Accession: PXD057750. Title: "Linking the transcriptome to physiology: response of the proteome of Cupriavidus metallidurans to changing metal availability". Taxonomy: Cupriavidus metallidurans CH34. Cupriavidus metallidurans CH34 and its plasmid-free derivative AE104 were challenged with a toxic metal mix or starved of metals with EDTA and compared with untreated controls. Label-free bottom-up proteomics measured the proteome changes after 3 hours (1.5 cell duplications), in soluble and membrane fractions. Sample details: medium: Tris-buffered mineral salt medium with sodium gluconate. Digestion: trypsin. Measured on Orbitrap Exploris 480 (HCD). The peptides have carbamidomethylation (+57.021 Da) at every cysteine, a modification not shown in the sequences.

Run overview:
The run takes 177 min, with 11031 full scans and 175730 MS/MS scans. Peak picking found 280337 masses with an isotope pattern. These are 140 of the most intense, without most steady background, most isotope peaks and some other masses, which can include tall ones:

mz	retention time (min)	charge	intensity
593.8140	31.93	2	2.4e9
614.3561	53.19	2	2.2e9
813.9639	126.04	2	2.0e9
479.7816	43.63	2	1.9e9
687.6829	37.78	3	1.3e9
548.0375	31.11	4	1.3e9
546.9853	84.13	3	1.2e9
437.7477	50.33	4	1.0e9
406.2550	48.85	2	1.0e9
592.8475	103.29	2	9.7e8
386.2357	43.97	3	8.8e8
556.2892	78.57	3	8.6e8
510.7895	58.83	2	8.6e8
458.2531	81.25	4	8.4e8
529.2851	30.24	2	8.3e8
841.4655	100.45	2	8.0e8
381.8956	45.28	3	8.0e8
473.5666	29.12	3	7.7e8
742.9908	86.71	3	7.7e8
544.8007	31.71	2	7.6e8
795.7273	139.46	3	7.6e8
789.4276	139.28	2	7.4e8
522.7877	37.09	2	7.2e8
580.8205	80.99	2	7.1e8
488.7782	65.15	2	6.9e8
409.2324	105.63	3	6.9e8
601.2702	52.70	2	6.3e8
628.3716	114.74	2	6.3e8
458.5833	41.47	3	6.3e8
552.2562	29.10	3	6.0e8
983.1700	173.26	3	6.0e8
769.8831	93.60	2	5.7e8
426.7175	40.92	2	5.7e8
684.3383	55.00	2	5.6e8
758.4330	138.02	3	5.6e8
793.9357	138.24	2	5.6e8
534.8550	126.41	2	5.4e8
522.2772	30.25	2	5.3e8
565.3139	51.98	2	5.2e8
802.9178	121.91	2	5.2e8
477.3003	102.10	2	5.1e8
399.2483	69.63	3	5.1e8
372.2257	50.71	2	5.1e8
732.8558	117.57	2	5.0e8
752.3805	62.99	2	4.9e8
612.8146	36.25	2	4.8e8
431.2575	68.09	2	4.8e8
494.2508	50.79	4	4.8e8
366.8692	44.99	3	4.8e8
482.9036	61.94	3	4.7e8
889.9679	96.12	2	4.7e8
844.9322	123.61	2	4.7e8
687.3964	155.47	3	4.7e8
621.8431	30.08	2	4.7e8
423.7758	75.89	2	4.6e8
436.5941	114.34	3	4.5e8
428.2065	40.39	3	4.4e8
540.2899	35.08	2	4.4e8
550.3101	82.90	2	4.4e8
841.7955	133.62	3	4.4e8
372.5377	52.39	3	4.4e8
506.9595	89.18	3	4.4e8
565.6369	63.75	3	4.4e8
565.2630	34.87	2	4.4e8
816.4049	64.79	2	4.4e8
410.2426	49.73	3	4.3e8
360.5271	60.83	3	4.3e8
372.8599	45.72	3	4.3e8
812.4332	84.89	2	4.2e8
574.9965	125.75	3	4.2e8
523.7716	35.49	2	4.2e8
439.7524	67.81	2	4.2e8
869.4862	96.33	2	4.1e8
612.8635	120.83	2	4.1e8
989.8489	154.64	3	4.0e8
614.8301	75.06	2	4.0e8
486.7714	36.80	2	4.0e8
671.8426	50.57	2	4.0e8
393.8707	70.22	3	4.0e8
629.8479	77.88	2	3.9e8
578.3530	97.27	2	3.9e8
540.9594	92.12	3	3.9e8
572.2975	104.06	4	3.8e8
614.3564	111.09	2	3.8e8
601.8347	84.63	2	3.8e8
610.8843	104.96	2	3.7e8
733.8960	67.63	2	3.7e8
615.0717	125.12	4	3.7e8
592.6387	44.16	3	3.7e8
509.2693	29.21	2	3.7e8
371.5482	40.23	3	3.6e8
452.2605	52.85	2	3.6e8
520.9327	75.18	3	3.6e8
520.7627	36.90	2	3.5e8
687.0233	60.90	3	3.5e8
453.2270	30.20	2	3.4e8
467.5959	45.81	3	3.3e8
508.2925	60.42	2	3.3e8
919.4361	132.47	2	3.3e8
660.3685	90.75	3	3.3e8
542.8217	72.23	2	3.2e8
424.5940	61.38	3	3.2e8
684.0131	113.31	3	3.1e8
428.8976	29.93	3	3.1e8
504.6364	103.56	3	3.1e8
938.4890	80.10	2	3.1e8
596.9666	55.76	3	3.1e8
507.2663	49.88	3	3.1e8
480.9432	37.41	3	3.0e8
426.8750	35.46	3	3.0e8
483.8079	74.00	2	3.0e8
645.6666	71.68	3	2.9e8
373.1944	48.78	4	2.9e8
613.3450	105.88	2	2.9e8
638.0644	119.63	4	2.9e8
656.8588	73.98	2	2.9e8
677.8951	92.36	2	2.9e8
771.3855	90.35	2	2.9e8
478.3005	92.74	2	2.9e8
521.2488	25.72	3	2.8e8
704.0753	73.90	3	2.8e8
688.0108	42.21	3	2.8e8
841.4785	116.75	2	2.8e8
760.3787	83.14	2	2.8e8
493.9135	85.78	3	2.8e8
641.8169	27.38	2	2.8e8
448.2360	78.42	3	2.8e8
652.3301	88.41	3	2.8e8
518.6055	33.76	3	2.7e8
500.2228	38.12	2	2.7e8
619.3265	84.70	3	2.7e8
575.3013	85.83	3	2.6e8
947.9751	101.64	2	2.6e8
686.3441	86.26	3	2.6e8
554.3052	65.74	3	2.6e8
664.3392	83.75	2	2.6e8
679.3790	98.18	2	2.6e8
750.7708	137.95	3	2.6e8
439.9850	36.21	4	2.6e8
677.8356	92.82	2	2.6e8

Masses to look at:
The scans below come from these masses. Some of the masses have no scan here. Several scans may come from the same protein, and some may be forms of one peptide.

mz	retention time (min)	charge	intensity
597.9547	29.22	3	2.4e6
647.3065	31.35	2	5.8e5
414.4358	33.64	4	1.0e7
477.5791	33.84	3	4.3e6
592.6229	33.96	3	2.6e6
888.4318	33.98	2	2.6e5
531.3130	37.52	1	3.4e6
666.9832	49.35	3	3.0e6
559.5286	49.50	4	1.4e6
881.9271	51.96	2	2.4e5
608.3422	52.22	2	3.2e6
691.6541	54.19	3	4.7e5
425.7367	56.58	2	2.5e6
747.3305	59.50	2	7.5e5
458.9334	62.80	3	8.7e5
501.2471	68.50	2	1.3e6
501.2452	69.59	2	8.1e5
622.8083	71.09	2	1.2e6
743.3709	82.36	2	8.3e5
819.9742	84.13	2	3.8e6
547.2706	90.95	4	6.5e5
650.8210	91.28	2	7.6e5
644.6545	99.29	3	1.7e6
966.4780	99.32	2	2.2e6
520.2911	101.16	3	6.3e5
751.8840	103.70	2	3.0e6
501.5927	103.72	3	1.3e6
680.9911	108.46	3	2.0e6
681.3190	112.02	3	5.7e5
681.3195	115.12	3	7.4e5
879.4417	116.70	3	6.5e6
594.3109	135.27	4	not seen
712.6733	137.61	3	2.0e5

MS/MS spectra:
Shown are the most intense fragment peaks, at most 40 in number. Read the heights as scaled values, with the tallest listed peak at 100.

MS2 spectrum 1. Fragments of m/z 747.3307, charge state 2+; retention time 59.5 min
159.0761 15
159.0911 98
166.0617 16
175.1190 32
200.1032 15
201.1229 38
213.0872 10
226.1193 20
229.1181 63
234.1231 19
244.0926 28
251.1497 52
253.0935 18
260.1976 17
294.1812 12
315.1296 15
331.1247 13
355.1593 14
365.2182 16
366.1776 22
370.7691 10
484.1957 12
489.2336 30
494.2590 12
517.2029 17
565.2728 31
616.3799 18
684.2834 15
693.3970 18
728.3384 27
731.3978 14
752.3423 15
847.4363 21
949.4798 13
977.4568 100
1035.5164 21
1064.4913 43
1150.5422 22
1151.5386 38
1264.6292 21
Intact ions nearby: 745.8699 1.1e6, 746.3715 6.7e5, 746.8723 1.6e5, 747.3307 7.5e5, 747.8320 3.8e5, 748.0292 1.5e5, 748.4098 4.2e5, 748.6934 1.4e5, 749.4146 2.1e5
Best hit: GGEWSPQEEEAFK, 99%
From: Acetyl/propionyl-CoA carboxylase,carboxyltransferase subunit (accB, Q1LQT1)
Assigned peaks: y2+ 294.1812 | y3+ 365.2182 | y4+ 494.2590 | y6+ 752.3423 | y8+ 977.4568 | y8++ 489.2336 | y9+ 1064.4913 | b3+ 244.0926 | b5+ 517.2029 | int PQE 355.1593 | int PQEEEA 684.2834 | immonium W 159.0911

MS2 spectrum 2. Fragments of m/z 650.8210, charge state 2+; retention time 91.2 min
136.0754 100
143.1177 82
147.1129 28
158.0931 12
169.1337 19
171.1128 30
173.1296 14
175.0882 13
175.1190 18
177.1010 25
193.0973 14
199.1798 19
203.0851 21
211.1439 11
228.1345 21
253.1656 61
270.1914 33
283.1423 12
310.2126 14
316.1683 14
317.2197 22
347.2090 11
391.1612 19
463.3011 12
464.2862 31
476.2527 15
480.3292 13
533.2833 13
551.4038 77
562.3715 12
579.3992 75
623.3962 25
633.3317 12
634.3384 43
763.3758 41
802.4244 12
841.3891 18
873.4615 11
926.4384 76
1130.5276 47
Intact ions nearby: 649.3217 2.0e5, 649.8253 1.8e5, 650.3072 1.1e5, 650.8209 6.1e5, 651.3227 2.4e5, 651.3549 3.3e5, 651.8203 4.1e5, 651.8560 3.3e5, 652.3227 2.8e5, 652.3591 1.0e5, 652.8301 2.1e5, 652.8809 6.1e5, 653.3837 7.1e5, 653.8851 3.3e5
Best hit: GIGFYETGLGMR, 99%
From: VOC domain-containing protein (Rmet_1391, Q1LNK2)
Assigned peaks: y1+ 175.1190 | y5+ 533.2833 | y6+ 634.3384 | y7+ 763.3758 | y8+ 926.4384 | y10+ 1130.5276 | b2+ 171.1128 | b3+ 228.1345 | y1-NH3+ 158.0931 | a2+ 143.1177 | immonium Y 136.0754

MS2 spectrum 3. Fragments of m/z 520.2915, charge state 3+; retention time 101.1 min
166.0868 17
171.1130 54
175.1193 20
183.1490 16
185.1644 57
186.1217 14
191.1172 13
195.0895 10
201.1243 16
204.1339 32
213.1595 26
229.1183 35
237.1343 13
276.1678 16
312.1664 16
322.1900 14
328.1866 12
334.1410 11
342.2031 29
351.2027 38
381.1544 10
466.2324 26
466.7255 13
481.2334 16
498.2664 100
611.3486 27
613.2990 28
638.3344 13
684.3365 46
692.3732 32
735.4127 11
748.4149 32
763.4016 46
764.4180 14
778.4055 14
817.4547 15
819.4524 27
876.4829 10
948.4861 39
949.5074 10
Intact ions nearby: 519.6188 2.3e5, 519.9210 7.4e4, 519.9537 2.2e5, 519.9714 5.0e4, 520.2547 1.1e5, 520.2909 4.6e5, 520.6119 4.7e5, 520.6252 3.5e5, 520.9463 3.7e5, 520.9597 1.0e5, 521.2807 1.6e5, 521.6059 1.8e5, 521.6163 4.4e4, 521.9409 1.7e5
Best hit: AVLDLVEAHLPPER, 99%
From: TatD-related deoxyribonuclease (Rmet_1469, Q1LNC4)
Assigned peaks: y1+ 175.1193 | y4+ 498.2664 | y5+ 611.3486 | y6+ 748.4149 | y7+ 819.4524 | y8+ 948.4861 | y11++ 638.3344 | b2+ 171.1130 | y4-NH3+ 481.2334 | y8-NH3++ 466.2324 | y13-H2O++ 735.4127 | int AHL 322.1900 | int VLD 328.1866 | int LDL 342.2031

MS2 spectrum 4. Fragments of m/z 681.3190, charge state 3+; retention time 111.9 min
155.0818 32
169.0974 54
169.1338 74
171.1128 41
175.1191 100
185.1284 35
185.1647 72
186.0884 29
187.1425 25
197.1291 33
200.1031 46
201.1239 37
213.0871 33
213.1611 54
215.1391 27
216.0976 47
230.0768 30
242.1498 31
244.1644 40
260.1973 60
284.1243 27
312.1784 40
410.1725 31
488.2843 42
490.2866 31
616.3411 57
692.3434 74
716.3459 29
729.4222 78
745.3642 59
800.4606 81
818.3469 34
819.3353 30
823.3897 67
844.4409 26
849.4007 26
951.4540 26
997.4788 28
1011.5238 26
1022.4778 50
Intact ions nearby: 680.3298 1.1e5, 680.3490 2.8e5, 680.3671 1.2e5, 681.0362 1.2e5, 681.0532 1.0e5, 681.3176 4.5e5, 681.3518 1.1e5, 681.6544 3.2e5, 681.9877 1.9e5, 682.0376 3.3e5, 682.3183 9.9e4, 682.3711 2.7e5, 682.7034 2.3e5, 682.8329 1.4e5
Best hit: TNN[Deamidated]SVMSTIAAQMSDTEIK, 85% or something unlisted, 15%
From: Cytochrome c4 (Rmet_3284, Q1LI70)
Assigned peaks: y2+ 260.1973 | y4+ 490.2866 | y6+ 692.3434 | y7+ 823.3897 | y8+ 951.4540 | y9+ 1022.4778 | b2+ 216.0976 | b8-H2O+ 818.3469

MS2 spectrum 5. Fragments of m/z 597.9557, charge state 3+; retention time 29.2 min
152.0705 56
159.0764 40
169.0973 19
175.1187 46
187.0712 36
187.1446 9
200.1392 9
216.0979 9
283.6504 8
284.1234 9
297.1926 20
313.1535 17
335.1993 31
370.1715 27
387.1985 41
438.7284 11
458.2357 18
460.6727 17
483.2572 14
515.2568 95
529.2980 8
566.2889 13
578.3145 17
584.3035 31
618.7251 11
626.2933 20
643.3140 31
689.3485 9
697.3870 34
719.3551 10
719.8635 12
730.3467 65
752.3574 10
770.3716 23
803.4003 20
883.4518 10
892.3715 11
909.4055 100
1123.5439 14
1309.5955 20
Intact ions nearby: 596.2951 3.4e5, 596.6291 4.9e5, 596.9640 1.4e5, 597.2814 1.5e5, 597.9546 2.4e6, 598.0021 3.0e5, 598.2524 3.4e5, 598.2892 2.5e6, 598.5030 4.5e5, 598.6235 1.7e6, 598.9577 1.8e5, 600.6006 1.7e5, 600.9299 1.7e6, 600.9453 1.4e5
Best hit: no peptide assigned

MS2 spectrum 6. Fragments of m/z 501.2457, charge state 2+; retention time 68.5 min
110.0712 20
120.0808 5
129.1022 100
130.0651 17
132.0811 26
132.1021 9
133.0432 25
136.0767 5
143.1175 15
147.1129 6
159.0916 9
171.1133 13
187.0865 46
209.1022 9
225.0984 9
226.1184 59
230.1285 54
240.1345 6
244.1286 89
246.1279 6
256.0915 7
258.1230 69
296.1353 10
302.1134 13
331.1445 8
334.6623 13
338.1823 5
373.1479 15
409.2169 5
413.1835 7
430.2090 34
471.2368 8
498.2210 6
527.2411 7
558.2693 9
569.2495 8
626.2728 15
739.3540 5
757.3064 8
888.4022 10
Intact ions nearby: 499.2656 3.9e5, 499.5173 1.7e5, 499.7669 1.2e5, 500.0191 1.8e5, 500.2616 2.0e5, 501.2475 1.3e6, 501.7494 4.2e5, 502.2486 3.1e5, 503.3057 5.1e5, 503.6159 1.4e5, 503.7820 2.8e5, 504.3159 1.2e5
Best hit: unassigned

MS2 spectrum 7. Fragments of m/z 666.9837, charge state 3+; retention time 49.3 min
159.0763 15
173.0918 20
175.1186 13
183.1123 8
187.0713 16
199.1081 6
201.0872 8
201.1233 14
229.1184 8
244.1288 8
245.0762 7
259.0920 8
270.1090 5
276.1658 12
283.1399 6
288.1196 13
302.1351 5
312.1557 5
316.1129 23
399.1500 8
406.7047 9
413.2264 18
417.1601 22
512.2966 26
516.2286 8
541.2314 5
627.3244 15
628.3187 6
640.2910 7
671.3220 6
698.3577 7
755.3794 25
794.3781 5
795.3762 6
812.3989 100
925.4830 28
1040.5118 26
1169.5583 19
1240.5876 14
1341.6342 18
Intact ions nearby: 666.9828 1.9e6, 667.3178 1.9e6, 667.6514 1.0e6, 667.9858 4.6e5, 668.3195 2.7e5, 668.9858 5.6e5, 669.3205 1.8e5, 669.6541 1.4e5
Best hit: AATGEEVTAEDLGGADVHTR, 99%
From: Acetyl/propionyl-CoA carboxylase,carboxyltransferase subunit (accB, Q1LQT1)
Assigned peaks: y1+ 175.1186 | y2+ 276.1658 | y3+ 413.2264 | y4+ 512.2966 | y5+ 627.3244 | y6+ 698.3577 | y7+ 755.3794 | y8+ 812.3989 | y8++ 406.7047 | y9+ 925.4830 | y10+ 1040.5118 | y11+ 1169.5583 | y12+ 1240.5876 | y13+ 1341.6342 | y13++ 671.3220 | b3+ 244.1288 | y8-NH3+ 795.3762 | b4-H2O+ 283.1399 | b6-H2O+ 541.2314 | b7-H2O+ 640.2910 | int TG 159.0763 | int AT 173.0918 | int VT-H2O 183.1123 | int GE 187.0713 | int AE 201.0872 | int VT 201.1233 | int EV 229.1184 | int ED 245.0762 | int EE 259.0920 | int TGE-H2O 270.1090 | int TGE 288.1196 | int TAE 302.1351 | int GEE 316.1129 | int TGEE 417.1601

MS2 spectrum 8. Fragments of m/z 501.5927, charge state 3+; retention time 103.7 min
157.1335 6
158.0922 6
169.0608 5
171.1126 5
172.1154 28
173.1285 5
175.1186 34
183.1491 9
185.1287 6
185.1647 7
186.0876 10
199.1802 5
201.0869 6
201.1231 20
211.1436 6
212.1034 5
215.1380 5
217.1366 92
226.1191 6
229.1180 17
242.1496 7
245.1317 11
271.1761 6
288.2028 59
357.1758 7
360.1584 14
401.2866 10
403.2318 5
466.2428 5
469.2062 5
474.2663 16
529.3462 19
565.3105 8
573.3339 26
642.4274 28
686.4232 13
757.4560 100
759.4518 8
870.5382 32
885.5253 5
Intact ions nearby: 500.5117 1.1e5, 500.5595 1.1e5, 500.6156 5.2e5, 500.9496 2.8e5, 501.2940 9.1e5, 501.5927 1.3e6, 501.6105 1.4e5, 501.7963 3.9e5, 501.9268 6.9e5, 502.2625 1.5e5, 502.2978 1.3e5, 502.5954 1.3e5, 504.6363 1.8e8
Best hit: ANAETMQALVADLR, 99%
From: Acetyl/propionyl-CoA carboxylase,carboxyltransferase subunit (accB, Q1LQT1)
Assigned peaks: y1+ 175.1186 | y2+ 288.2028 | y3+ 403.2318 | y4+ 474.2663 | y5+ 573.3339 | y6+ 686.4232 | y7+ 757.4560 | y8+ 885.5253 | b2+ 186.0876 | y2-NH3+ 271.1761 | b2-NH3+ 169.0608 | b5-H2O+ 469.2062 | a2+ 158.0922 | int AL-CO 157.1335 | int VA 171.1126 | int AL 185.1287 | int AE 201.0869 | int DL-CO 201.1231 | int DL 229.1180
Probably co-isolated: MLDIQLLR (2+, m/z 501.29): b2+ 245.1317 | b3+ 360.1584 | y3+ 401.2866 | y4+ 529.3462 | y5+ 642.4274 | y7+ 870.5382

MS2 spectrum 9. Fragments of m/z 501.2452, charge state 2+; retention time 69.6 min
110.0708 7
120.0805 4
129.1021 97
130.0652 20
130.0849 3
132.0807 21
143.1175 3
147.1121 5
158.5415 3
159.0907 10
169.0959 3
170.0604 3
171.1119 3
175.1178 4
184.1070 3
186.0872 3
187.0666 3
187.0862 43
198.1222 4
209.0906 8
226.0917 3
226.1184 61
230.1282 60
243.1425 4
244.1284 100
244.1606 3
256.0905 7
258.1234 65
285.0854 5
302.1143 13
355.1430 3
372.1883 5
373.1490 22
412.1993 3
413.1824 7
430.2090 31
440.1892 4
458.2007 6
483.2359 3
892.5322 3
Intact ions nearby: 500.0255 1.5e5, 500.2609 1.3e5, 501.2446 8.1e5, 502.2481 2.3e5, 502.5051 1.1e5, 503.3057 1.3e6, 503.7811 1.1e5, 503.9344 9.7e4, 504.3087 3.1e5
Best hit: WAATYYAR, 25% or something unlisted, 75%
From: Phosphate-binding protein PstS (pstS1, Q1LAY8), if the peptide is right
Assigned peaks: y1+ 175.1178 | b2+ 258.1234 | b4+ 430.2090 | b4-H2O+ 412.1993 | a2+ 230.1282 | int AAT-H2O 226.1184 | int AAT 244.1284 | immonium W 159.0907

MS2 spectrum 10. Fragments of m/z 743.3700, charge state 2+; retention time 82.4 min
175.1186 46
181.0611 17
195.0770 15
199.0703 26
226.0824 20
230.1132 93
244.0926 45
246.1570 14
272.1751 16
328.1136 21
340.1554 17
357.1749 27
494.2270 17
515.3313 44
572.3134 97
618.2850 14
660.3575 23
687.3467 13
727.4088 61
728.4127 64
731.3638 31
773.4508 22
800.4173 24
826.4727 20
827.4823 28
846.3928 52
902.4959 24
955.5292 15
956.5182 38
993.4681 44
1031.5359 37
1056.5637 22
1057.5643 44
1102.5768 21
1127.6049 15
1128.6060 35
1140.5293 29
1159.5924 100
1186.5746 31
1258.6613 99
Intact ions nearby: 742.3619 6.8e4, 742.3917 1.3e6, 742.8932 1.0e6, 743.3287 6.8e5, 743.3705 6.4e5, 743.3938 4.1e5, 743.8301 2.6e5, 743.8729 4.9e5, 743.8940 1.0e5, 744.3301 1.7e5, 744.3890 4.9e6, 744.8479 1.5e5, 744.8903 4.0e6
Best hit: LWDDGVIDPAQTR, 99%
From: Acetyl/propionyl-CoA carboxylase,carboxyltransferase subunit (accB, Q1LQT1)
Assigned peaks: y1+ 175.1186 | y5+ 572.3134 | y6+ 687.3467 | y7+ 800.4173 | y9+ 956.5182 | y11+ 1186.5746 | b9-H2O+ 993.4681 | a2+ 272.1751
Probably co-isolated: ESEFFDLQDEAR (2+, m/z 743.33): y2+ 246.1570 | y5+ 618.2850 | y6+ 731.3638 | y7+ 846.3928 | y9+ 1140.5293

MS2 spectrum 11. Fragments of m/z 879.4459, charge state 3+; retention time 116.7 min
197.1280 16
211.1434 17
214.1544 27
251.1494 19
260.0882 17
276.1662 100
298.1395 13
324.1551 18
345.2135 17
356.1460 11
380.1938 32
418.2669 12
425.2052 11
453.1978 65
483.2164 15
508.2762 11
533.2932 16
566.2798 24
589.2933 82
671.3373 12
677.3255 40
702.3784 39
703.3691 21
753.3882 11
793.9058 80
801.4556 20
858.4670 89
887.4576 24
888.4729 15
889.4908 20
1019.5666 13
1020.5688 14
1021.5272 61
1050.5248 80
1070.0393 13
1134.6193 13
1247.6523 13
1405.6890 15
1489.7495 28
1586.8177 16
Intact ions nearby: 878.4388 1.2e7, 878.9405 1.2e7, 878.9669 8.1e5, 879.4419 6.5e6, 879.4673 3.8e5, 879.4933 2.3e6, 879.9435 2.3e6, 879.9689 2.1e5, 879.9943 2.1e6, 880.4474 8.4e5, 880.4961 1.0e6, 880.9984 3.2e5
Best hit: LHEPAEPLYPPEELYGVIPTDTR, 99%
From: Acetyl/propionyl-CoA carboxylase,carboxyltransferase subunit (accB, Q1LQT1)
Assigned peaks: y2+ 276.1662 | y5+ 589.2933 | y6+ 702.3784 | y8+ 858.4670 | y9+ 1021.5272 | y10+ 1134.6193 | y13+ 1489.7495 | y14+ 1586.8177 | y14++ 793.9058 | b2+ 251.1494 | b3+ 380.1938 | b6+ 677.3255 | b8+ 887.4576 | b9+ 1050.5248 | int PL 211.1434 | int EPA 298.1395 | int PPE 324.1551 | int PEE 356.1460 | int PPEE 453.1978 | int PAEPL 508.2762 | int PPEEL 566.2798 | int PAEPLY 671.3373

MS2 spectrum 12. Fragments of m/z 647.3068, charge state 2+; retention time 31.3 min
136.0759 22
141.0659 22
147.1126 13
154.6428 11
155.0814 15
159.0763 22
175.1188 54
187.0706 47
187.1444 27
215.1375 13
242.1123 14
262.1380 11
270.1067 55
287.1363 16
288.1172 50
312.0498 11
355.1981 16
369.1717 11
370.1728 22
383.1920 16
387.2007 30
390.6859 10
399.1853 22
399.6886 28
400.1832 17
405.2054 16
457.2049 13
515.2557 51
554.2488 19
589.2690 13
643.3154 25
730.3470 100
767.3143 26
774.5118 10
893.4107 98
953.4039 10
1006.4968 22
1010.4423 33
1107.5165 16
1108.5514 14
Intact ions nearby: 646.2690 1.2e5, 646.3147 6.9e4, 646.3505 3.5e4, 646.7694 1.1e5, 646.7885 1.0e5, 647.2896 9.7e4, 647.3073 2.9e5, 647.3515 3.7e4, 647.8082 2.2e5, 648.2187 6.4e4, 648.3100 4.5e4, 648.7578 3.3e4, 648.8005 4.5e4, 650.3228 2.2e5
Best hit: GETLYSQGAPDR, 99%
From: Cytochrome c4 (Rmet_3284, Q1LI70)
Assigned peaks: y1+ 175.1188 | y3+ 387.2007 | y5+ 515.2557 | y6+ 643.3154 | y7+ 730.3470 | y8+ 893.4107 | y9+ 1006.4968 | b2+ 187.0706 | b3+ 288.1172 | y3-NH3+ 370.1728 | b3-H2O+ 270.1067 | b4-H2O+ 383.1920 | a2+ 159.0763 | int TL-CO 187.1444 | int TL 215.1375 | immonium Y 136.0759

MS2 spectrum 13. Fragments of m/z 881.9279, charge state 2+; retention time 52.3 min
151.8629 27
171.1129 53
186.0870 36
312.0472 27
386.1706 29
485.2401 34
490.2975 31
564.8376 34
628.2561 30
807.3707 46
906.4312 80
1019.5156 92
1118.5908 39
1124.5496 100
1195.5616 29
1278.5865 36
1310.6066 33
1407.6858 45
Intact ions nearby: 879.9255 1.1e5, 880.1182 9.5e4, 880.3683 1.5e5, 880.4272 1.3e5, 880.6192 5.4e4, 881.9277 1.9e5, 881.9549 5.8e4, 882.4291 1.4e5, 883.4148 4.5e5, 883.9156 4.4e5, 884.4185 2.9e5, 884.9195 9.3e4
Best hit: VAGQECVIVCNDATVK, 90%
From: Acetyl/propionyl-CoA carboxylase,carboxyltransferase subunit (accB, Q1LQT1)
Assigned peaks: y7+ 807.3707 | y8+ 906.4312 | y9+ 1019.5156 | y10+ 1118.5908 | y12+ 1407.6858 | b2+ 171.1129 | b5+ 485.2401 | int GQ 186.0870 | int AGQE 386.1706

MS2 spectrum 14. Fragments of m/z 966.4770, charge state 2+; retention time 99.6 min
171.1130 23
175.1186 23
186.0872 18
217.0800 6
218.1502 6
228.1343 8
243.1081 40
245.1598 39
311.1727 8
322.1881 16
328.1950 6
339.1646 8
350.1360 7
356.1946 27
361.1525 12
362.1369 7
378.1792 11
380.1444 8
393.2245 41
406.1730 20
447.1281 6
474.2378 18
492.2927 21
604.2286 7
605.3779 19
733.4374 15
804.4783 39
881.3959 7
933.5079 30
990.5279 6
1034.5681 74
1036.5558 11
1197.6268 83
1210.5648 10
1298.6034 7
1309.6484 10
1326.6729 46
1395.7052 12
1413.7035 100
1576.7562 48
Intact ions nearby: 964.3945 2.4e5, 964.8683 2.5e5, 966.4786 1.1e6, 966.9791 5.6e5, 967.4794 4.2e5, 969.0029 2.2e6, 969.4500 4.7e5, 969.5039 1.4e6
Best hit: IGGQYSEYTEAQLVAFR, 99%
From: Cytochrome c4 (Rmet_3284, Q1LI70)
Assigned peaks: y1+ 175.1186 | y2+ 322.1881 | y3+ 393.2245 | y4+ 492.2927 | y5+ 605.3779 | y6+ 733.4374 | y7+ 804.4783 | y8+ 933.5079 | y9+ 1034.5681 | y10+ 1197.6268 | y11+ 1326.6729 | y12+ 1413.7035 | y13+ 1576.7562 | b2+ 171.1130 | b3+ 228.1343 | b4+ 356.1946 | y11-NH3+ 1309.6484 | y12-H2O+ 1395.7052 | b4-NH3+ 339.1646 | int GQ 186.0872 | int SE 217.0800 | int GGQ 243.1081 | int YSE-H2O 362.1369 | int YSE 380.1444 | int GGQY 406.1730

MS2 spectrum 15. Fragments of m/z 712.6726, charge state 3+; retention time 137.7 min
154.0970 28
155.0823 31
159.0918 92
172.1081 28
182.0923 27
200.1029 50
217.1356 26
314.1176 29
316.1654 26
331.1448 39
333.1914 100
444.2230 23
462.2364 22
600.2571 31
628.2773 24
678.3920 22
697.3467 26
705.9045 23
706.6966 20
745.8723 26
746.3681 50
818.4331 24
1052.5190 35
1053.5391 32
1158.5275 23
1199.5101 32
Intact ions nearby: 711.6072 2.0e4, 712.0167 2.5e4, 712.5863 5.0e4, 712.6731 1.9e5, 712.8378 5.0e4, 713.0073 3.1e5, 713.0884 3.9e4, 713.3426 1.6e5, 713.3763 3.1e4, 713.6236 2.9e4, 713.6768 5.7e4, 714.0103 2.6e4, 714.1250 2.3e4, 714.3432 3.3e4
Best hit: QAMLSDPFGHGLCFIEWK, 90%
From: VOC domain-containing protein (Rmet_1391, Q1LNK2)
Assigned peaks: y2+ 333.1914 | y3+ 462.2364 | y8+ 1052.5190 | y11++ 697.3467 | y12++ 745.8723 | b2+ 200.1029 | b3+ 331.1448 | b4+ 444.2230 | y2-NH3+ 316.1654 | b2-H2O+ 182.0923 | b3-NH3+ 314.1176 | b6-H2O+ 628.2773 | a2+ 172.1081 | immonium W 159.0918

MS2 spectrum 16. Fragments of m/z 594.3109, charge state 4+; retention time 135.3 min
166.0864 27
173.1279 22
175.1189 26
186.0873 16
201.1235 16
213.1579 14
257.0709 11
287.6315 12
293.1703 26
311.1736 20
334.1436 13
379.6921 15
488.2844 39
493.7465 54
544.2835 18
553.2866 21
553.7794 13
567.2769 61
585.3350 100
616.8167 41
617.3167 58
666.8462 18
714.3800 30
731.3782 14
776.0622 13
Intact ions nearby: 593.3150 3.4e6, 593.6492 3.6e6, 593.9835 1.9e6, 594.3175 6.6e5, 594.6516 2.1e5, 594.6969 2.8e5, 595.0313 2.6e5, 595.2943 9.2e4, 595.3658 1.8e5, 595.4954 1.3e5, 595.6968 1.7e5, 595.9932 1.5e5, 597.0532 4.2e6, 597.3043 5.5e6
Best hit: HWTPVHLDFVVESLEPAIER, 90%
From: VOC domain-containing protein (Rmet_1391, Q1LNK2)
Assigned peaks: y1+ 175.1189 | y4+ 488.2844 | y5+ 585.3350 | y5++ 293.1703 | y6+ 714.3800 | b6++ 379.6921 | b8++ 493.7465 | b9++ 567.2769 | b10++ 616.8167 | int SL-CO 173.1279 | int SL 201.1235 | b10++ iso1 617.3167

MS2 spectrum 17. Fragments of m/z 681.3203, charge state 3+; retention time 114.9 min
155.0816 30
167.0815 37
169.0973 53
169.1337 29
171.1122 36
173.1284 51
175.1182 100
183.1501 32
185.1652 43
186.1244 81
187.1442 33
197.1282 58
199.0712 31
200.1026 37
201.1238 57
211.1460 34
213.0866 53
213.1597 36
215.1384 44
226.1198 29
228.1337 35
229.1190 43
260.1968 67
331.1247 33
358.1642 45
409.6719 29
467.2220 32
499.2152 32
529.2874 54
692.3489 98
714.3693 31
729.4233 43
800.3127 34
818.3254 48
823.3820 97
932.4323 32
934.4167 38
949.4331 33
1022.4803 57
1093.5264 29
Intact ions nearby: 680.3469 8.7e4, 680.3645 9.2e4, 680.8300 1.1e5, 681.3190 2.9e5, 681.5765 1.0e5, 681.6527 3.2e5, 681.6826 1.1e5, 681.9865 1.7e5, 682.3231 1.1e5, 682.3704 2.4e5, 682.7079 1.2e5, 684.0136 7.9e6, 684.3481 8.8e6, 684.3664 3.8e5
The same precursor as scan 4, but 3 min later. Shared peaks include that scan's y2+, y6+, y7+ and y9+.
Best hit: TNN[Deamidated]SVMSTIAAQMSDTEIK, 50% or TN[Deamidated]NSVMSTIAAQMSDTEIK, 40%
These differ only in where the modification sits.
From: Cytochrome c4 (Rmet_3284, Q1LI70)
Assigned peaks (best match): y2+ 260.1968 | y6+ 692.3489 | y7+ 823.3820 | y9+ 1022.4803 | y10+ 1093.5264 | b3+ 331.1247 | b9+ 949.4331 | y8-NH3+ 934.4167 | y8-H2O++ 467.2220 | b2-NH3+ 199.0712 | b5-H2O+ 499.2152 | b8-H2O+ 818.3254

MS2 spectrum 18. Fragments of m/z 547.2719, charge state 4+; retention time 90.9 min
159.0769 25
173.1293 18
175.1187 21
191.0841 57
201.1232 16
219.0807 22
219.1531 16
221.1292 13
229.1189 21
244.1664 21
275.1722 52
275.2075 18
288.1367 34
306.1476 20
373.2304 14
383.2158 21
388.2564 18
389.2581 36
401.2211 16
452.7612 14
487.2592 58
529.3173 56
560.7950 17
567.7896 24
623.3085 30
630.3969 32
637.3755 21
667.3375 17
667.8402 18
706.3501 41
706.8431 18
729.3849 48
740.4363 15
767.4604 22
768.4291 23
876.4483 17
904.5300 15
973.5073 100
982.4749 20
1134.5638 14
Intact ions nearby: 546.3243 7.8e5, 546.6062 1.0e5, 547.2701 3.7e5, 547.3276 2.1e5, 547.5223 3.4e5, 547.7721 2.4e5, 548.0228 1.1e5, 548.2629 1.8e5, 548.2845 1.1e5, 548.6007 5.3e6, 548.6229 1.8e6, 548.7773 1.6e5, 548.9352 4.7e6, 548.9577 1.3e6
Best hit: LSGVADYFAQN[Deamidated]DHHALSLAR, 75% or something unlisted, 25%
From: Acetyl/propionyl-CoA carboxylase,carboxyltransferase subunit (accB, Q1LQT1), if the peptide is right
Assigned peaks: y1+ 175.1187 | y6+ 630.3969 | y7+ 767.4604 | y8+ 904.5300 | y8++ 452.7612 | y10+ 1134.5638 | y10++ 567.7896 | y12++ 667.3375 | b2+ 201.1232 | b7+ 706.3501 | y11-NH3++ 623.3085 | a2+ 173.1293 | y12++ iso1 667.8402

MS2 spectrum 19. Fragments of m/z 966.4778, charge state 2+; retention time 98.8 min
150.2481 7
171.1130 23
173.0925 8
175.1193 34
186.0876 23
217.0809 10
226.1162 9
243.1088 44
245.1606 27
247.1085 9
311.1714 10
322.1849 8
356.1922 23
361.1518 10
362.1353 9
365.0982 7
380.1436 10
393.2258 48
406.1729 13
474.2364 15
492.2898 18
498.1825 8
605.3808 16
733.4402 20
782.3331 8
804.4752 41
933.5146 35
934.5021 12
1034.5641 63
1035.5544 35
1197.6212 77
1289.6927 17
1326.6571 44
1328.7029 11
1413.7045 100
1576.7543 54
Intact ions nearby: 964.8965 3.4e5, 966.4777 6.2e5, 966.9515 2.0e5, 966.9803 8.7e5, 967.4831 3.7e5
The same precursor as scan 14. Recurring here: scan 14's y6+, y7+, y8+, y9+, y10+, y11+, y12+ and y13+.
Best hit: IGGQYSEYTEAQLVAFR, 99%
From: Cytochrome c4 (Rmet_3284, Q1LI70)
Assigned peaks: y1+ 175.1193 | y2+ 322.1849 | y3+ 393.2258 | y4+ 492.2898 | y5+ 605.3808 | y6+ 733.4402 | y7+ 804.4752 | y8+ 933.5146 | y9+ 1034.5641 | y10+ 1197.6212 | y11+ 1326.6571 | y12+ 1413.7045 | y13+ 1576.7543 | b2+ 171.1130 | b4+ 356.1922 | int GQ 186.0876 | int SE 217.0809 | int GGQ 243.1088 | int YSE-H2O 362.1353 | int YSE 380.1436 | int GGQY 406.1729

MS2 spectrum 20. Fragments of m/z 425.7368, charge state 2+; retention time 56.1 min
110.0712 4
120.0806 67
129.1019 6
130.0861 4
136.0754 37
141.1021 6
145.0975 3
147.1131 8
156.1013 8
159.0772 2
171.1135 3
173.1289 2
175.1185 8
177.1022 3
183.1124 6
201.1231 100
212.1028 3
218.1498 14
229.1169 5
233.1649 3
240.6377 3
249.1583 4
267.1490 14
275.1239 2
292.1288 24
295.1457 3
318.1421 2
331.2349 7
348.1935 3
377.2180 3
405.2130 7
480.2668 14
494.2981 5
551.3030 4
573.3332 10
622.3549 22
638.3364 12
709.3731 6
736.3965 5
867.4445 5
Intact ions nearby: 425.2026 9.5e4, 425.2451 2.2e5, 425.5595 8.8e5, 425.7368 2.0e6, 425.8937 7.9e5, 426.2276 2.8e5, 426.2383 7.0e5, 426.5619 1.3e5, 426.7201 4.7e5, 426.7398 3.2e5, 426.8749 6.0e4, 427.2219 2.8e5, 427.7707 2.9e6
Best hit: DIGAYLAK, 99%
From: Cytochrome c4 (Rmet_3284, Q1LI70)
Assigned peaks: y1+ 147.1131 | y2+ 218.1498 | y3+ 331.2349 | y4+ 494.2981 | y6+ 622.3549 | b2+ 229.1169 | y1-H2O+ 129.1019 | y1-NH3+ 130.0861 | a2+ 201.1231 | int IG 171.1135 | int GAY 292.1288 | int AYL 348.1935 | int IGAY 405.2130 | immonium Y 136.0754

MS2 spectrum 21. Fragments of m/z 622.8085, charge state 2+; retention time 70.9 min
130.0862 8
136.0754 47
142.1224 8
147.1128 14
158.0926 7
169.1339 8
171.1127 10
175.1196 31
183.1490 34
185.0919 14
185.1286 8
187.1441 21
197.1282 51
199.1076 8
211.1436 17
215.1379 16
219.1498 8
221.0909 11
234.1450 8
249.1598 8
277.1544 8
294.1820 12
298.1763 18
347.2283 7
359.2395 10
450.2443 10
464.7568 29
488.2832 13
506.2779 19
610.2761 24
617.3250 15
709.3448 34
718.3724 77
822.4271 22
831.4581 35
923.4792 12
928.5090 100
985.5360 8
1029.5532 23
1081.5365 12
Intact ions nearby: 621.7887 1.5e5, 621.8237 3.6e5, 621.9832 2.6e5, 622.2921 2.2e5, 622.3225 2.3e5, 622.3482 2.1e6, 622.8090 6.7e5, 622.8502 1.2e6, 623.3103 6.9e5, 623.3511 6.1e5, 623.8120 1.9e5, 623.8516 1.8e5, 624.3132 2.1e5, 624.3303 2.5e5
Best hit: YGTTLVCGFAR, 99%
From: Acetyl/propionyl-CoA carboxylase,carboxyltransferase subunit (accB, Q1LQT1)
Assigned peaks: y1+ 175.1196 | y4+ 450.2443 | y5+ 610.2761 | y6+ 709.3448 | y7+ 822.4271 | y8+ 923.4792 | y10+ 1081.5365 | b2+ 221.0909 | y1-NH3+ 158.0926 | b6-H2O+ 617.3250 | immonium Y 136.0754

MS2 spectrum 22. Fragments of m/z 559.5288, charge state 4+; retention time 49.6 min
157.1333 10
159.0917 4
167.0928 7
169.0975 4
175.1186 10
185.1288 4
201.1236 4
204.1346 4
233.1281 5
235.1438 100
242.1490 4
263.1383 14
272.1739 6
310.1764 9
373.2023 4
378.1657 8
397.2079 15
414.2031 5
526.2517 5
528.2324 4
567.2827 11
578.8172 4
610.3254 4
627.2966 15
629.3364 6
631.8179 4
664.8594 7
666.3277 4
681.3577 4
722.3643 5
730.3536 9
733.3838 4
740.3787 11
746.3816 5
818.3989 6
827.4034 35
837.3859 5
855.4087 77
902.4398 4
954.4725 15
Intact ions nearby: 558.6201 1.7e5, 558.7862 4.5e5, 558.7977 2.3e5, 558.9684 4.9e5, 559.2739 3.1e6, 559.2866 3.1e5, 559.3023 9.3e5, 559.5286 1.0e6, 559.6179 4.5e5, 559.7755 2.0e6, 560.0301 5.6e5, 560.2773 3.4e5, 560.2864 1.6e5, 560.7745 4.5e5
Best hit: APIRDQYELQGHPYYASAR, 90%
From: Acetyl/propionyl-CoA carboxylase,carboxyltransferase subunit (accB, Q1LQT1)
Assigned peaks: y1+ 175.1186 | y5+ 567.2827 | y6+ 730.3536 | y7+ 827.4034 | y7++ 414.2031 | y11++ 631.8179 | b2+ 169.0975 | b6+ 681.3577
Probably co-isolated: YVDLTESYK (2+, m/z 559.27): b2+ 263.1383 | y2+ 310.1764 | b3+ 378.1657 | y3+ 397.2079 | y4+ 526.2517 | y5+ 627.2966 | y6+ 740.3787 | y7+ 855.4087 | y8+ 954.4725

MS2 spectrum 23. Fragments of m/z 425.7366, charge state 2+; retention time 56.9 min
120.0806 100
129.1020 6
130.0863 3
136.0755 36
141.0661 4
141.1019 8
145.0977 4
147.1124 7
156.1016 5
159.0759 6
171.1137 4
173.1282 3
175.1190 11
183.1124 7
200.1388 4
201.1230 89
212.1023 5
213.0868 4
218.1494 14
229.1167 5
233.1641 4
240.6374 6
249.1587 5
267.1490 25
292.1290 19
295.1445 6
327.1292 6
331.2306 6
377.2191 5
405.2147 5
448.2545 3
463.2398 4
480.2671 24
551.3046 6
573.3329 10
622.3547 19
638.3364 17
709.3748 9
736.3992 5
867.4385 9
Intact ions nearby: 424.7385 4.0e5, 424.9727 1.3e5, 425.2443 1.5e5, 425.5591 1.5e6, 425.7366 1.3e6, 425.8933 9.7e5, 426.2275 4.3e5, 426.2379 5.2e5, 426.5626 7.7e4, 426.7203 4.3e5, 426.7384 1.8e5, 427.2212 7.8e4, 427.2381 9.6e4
Same precursor as scan 20. The peaks in common include scan 20's b2+, y1+, y2+, y3+ and y6+.
Best hit: DIGAYLAK, 99%
From: Cytochrome c4 (Rmet_3284, Q1LI70)
Assigned peaks: y1+ 147.1124 | y2+ 218.1494 | y3+ 331.2306 | y6+ 622.3547 | b2+ 229.1167 | y1-H2O+ 129.1020 | y1-NH3+ 130.0863 | y2-H2O+ 200.1388 | a2+ 201.1230 | int GAY 292.1290 | int IGAY 405.2147 | immonium Y 136.0755

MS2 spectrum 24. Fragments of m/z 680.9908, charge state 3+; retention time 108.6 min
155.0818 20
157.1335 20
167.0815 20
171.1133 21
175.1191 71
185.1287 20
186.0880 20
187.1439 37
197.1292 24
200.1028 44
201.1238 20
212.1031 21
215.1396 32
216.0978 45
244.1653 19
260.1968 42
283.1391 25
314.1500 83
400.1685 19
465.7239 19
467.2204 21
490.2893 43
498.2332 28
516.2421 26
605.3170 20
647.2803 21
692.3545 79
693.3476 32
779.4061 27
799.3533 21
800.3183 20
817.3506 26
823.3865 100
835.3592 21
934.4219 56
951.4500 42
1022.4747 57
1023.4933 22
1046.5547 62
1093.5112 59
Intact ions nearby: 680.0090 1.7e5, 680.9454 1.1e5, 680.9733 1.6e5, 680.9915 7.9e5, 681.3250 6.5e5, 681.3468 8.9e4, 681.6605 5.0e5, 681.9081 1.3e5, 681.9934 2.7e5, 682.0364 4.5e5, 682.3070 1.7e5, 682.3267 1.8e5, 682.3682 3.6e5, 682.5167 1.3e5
Compared with scan 4, the neutral mass is about 0.98 Da lighter. Shared peaks include scan 4's b2+, y2+, y4+, y6+, y7+, y8+ and y9+.
Best hit: TNNSVMSTIAAQMSDTEIK, 99%
From: Cytochrome c4 (Rmet_3284, Q1LI70)
Assigned peaks: y2+ 260.1968 | y4+ 490.2893 | y5+ 605.3170 | y6+ 692.3545 | y7+ 823.3865 | y8+ 951.4500 | y9+ 1022.4747 | y10+ 1093.5112 | b2+ 216.0978 | b5+ 516.2421 | b6+ 647.2803 | b8+ 835.3592 | y8-NH3+ 934.4219 | y8-H2O++ 467.2204 | b5-H2O+ 498.2332 | b8-H2O+ 817.3506 | int IA-CO 157.1335 | int IA 185.1287 | int TI-CO 187.1439 | int TI-H2O 197.1292 | int AQ 200.1028 | int TI 215.1396

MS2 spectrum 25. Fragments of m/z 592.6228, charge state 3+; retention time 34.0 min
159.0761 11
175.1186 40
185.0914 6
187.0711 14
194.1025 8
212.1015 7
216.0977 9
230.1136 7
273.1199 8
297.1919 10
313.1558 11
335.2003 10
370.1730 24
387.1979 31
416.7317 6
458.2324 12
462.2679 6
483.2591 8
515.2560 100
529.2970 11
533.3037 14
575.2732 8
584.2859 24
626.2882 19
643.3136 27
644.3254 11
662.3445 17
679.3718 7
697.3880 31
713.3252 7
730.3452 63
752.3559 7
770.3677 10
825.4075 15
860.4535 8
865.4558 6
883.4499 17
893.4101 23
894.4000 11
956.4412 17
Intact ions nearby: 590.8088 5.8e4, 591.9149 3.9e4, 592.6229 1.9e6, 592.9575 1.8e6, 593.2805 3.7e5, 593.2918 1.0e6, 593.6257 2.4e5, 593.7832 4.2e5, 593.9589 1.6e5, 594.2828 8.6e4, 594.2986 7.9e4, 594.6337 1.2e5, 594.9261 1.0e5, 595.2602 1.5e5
Compared with scan 12, this peptide measures about 482.25 Da heavier. The peaks in common include scan 12's y1+, y3+, y5+, y6+, y7+ and y8+. Shifted by that mass: that scan's b3+ to 770.3677 (b8+ here).
Best hit: ADPAKGETLYSQGAPDR, 99%
From: Cytochrome c4 (Rmet_3284, Q1LI70)
Assigned peaks: y1+ 175.1186 | y3+ 387.1979 | y3++ 194.1025 | y4+ 458.2324 | y5+ 515.2560 | y6+ 643.3136 | y7+ 730.3452 | y8+ 893.4101 | b2+ 187.0711 | b5+ 483.2591 | b8+ 770.3677 | b9+ 883.4499 | y2-NH3+ 273.1199 | y3-NH3+ 370.1730 | y6-NH3+ 626.2882 | y6-H2O++ 313.1558 | y7-NH3+ 713.3252 | b8-H2O+ 752.3559 | a2+ 159.0761 | int SQ 216.0977 | int PAK 297.1919
Probably co-isolated: QTMYEASVTR (2+, m/z 593.28): b2+ 230.1136 | y4+ 462.2679 | y5+ 533.3037 | y6+ 662.3445 | y7+ 825.4075

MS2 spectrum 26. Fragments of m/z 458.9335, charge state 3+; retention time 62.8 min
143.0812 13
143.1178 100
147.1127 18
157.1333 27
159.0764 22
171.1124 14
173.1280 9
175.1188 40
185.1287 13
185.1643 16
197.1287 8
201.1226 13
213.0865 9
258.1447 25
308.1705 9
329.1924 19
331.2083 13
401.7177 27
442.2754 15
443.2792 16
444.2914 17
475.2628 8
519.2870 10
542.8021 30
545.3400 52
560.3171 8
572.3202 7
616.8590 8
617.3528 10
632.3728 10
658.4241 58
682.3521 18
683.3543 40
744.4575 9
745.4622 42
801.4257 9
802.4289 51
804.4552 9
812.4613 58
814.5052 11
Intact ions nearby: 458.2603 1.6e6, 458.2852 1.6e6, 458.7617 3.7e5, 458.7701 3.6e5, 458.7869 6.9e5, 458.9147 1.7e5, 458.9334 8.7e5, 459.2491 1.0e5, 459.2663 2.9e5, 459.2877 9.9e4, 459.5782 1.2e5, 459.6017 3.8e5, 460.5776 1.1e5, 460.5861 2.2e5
Best hit: AALGLHPQLVAER, 90%
From: TatD-related deoxyribonuclease (Rmet_1469, Q1LNC4)
Assigned peaks: y1+ 175.1188 | y7+ 812.4613 | y8++ 475.2628 | y10++ 560.3171 | y11++ 616.8590 | b2+ 143.0812

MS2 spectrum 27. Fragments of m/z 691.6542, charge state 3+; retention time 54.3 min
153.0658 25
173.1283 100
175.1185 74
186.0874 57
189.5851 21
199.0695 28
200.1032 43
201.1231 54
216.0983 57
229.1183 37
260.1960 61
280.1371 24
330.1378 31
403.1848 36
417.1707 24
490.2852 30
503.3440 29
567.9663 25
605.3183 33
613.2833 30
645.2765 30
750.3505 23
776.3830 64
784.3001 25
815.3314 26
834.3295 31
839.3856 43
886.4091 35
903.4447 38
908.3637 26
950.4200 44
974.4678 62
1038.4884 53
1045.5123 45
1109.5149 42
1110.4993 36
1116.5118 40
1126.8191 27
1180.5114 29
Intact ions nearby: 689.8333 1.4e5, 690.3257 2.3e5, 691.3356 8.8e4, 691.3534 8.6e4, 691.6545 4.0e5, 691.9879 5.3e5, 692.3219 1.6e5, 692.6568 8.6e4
Relative to scan 24, this peptide measures about 31.99 Da heavier. Recurring here: scan 24's b2+, y2+, y4+ and y5+.
Best hit: TNNSVM[Oxidation]STIAAQM[Oxidation]SDTEIK, 99%
From: Cytochrome c4 (Rmet_3284, Q1LI70)
Assigned peaks: y2+ 260.1960 | y4+ 490.2852 | y5+ 605.3183 | y7+ 839.3856 | y9+ 1038.4884 | y10+ 1109.5149 | b2+ 216.0983 | b3+ 330.1378 | b4+ 417.1707 | y8-CH4SO+ 903.4447 | y8-NH3+ 950.4200 | y10-CH4SO+ 1045.5123 | b2-NH3+ 199.0695 | b6-H2O+ 645.2765 | b8-NH3+ 834.3295

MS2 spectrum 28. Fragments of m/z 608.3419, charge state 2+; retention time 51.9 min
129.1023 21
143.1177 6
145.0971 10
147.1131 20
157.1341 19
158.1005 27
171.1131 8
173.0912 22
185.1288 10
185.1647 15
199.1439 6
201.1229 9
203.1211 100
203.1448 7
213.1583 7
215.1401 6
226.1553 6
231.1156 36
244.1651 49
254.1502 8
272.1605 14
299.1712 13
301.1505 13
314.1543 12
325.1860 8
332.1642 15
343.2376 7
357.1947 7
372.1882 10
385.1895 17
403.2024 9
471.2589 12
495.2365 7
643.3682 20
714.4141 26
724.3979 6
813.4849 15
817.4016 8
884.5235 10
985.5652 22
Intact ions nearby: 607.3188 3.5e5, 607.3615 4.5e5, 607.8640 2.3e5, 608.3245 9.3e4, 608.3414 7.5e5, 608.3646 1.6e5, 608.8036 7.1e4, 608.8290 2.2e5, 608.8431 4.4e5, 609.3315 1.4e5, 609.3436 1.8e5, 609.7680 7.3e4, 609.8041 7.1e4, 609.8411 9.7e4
Best hit: MVTAVATAQVPK, 99%
From: Acetyl/propionyl-CoA carboxylase,carboxyltransferase subunit (accB, Q1LQT1)
Assigned peaks: y1+ 147.1131 | y2+ 244.1651 | y3+ 343.2376 | y6+ 643.3682 | y7+ 714.4141 | y8+ 813.4849 | y9+ 884.5235 | y10+ 985.5652 | b2+ 231.1156 | b3+ 332.1642 | b4+ 403.2024 | y1-H2O+ 129.1023 | y2-H2O+ 226.1553 | b3-H2O+ 314.1543 | b4-H2O+ 385.1895 | a2+ 203.1211 | int AV-CO 143.1177 | int TA-CO 145.0971 | int AV 171.1131 | int TA 173.0912 | int VT 201.1229 | int VTA-H2O 254.1502 | int VTA 272.1605 | int AQV 299.1712 | int TAQ 301.1505 | int QVP 325.1860 | int ATAQ 372.1882

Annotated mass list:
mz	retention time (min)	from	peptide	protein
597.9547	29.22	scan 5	no label	-
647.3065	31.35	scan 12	GETLYSQGAPDR	Cytochrome c4 (Q1LI70)
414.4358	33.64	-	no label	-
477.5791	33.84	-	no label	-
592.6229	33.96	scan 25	ADPAKGETLYSQGAPDR	Cytochrome c4 (Q1LI70)
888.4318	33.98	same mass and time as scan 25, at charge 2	ADPAKGETLYSQGAPDR	Cytochrome c4 (Q1LI70)
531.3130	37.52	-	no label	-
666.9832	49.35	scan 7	AATGEEVTAEDLGGADVHTR	accB
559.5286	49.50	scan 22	APIRDQYELQGHPYYASAR	accB
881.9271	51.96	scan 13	VAGQECVIVCNDATVK	accB
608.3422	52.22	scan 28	MVTAVATAQVPK	accB
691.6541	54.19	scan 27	TNNSVM[Oxidation]STIAAQM[Oxidation]SDTEIK	Cytochrome c4 (Q1LI70)
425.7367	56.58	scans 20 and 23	DIGAYLAK	Cytochrome c4 (Q1LI70)
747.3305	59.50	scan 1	GGEWSPQEEEAFK	accB
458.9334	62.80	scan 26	AALGLHPQLVAER	TatD-related deoxyribonuclease (Q1LNC4)
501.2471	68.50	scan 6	no label	-
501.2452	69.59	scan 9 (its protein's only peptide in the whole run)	WAATYYAR (only a guess)	pstS1, if the peptide is right (rests on one peptide)
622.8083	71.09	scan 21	YGTTLVCGFAR	accB
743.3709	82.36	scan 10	LWDDGVIDPAQTR	accB
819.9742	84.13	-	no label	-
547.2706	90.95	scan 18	LSGVADYFAQN[Deamidated]DHHALSLAR (uncertain)	accB, if the peptide is right
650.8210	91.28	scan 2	GIGFYETGLGMR	VOC domain-containing protein (Q1LNK2)
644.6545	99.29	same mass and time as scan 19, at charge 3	IGGQYSEYTEAQLVAFR	Cytochrome c4 (Q1LI70)
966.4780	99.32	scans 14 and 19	IGGQYSEYTEAQLVAFR	Cytochrome c4 (Q1LI70)
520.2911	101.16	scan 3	AVLDLVEAHLPPER	TatD-related deoxyribonuclease (Q1LNC4)
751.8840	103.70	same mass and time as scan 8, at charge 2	ANAETMQALVADLR	accB
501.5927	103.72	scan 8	ANAETMQALVADLR	accB
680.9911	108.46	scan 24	TNNSVMSTIAAQMSDTEIK	Cytochrome c4 (Q1LI70)
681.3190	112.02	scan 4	TNN[Deamidated]SVMSTIAAQMSDTEIK	Cytochrome c4 (Q1LI70)
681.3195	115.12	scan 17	TNN[Deamidated]SVMSTIAAQMSDTEIK (site uncertain)	Cytochrome c4 (Q1LI70)
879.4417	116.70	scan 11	LHEPAEPLYPPEELYGVIPTDTR	accB
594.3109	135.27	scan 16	HWTPVHLDFVVESLEPAIER	VOC domain-containing protein (Q1LNK2)
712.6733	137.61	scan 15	QAMLSDPFGHGLCFIEWK	VOC domain-containing protein (Q1LNK2)

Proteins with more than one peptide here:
- Scans 1, 7, 8, 10, 11, 13, 21, 22 and 28: 9 peptides of Acetyl/propionyl-CoA carboxylase,carboxyltransferase subunit (accB, Q1LQT1). These scans cover residues 17-30, 98-113, 221-240, 276-298, 323-333, 397-408 and 466-510 of its 535 residues. Scan 18 may belong here too.
- Scans 2, 15 and 16: 3 peptides of VOC domain-containing protein (Rmet_1391, Q1LNK2). These scans cover residues 15-26, 70-89 and 109-126 of its 136 residues.
- Scans 3 and 26: 2 peptides of TatD-related deoxyribonuclease (Rmet_1469, Q1LNC4). These scans cover residues 59-71 and 135-148 of its 249 residues.
- Scans 4, 12, 14, 17, 19, 20, 23, 24, 25 and 27: 5 peptides of Cytochrome c4 (Rmet_3284, Q1LI70). These scans cover residues 34-50, 112-119, 170-186 and 191-209 of its 219 residues.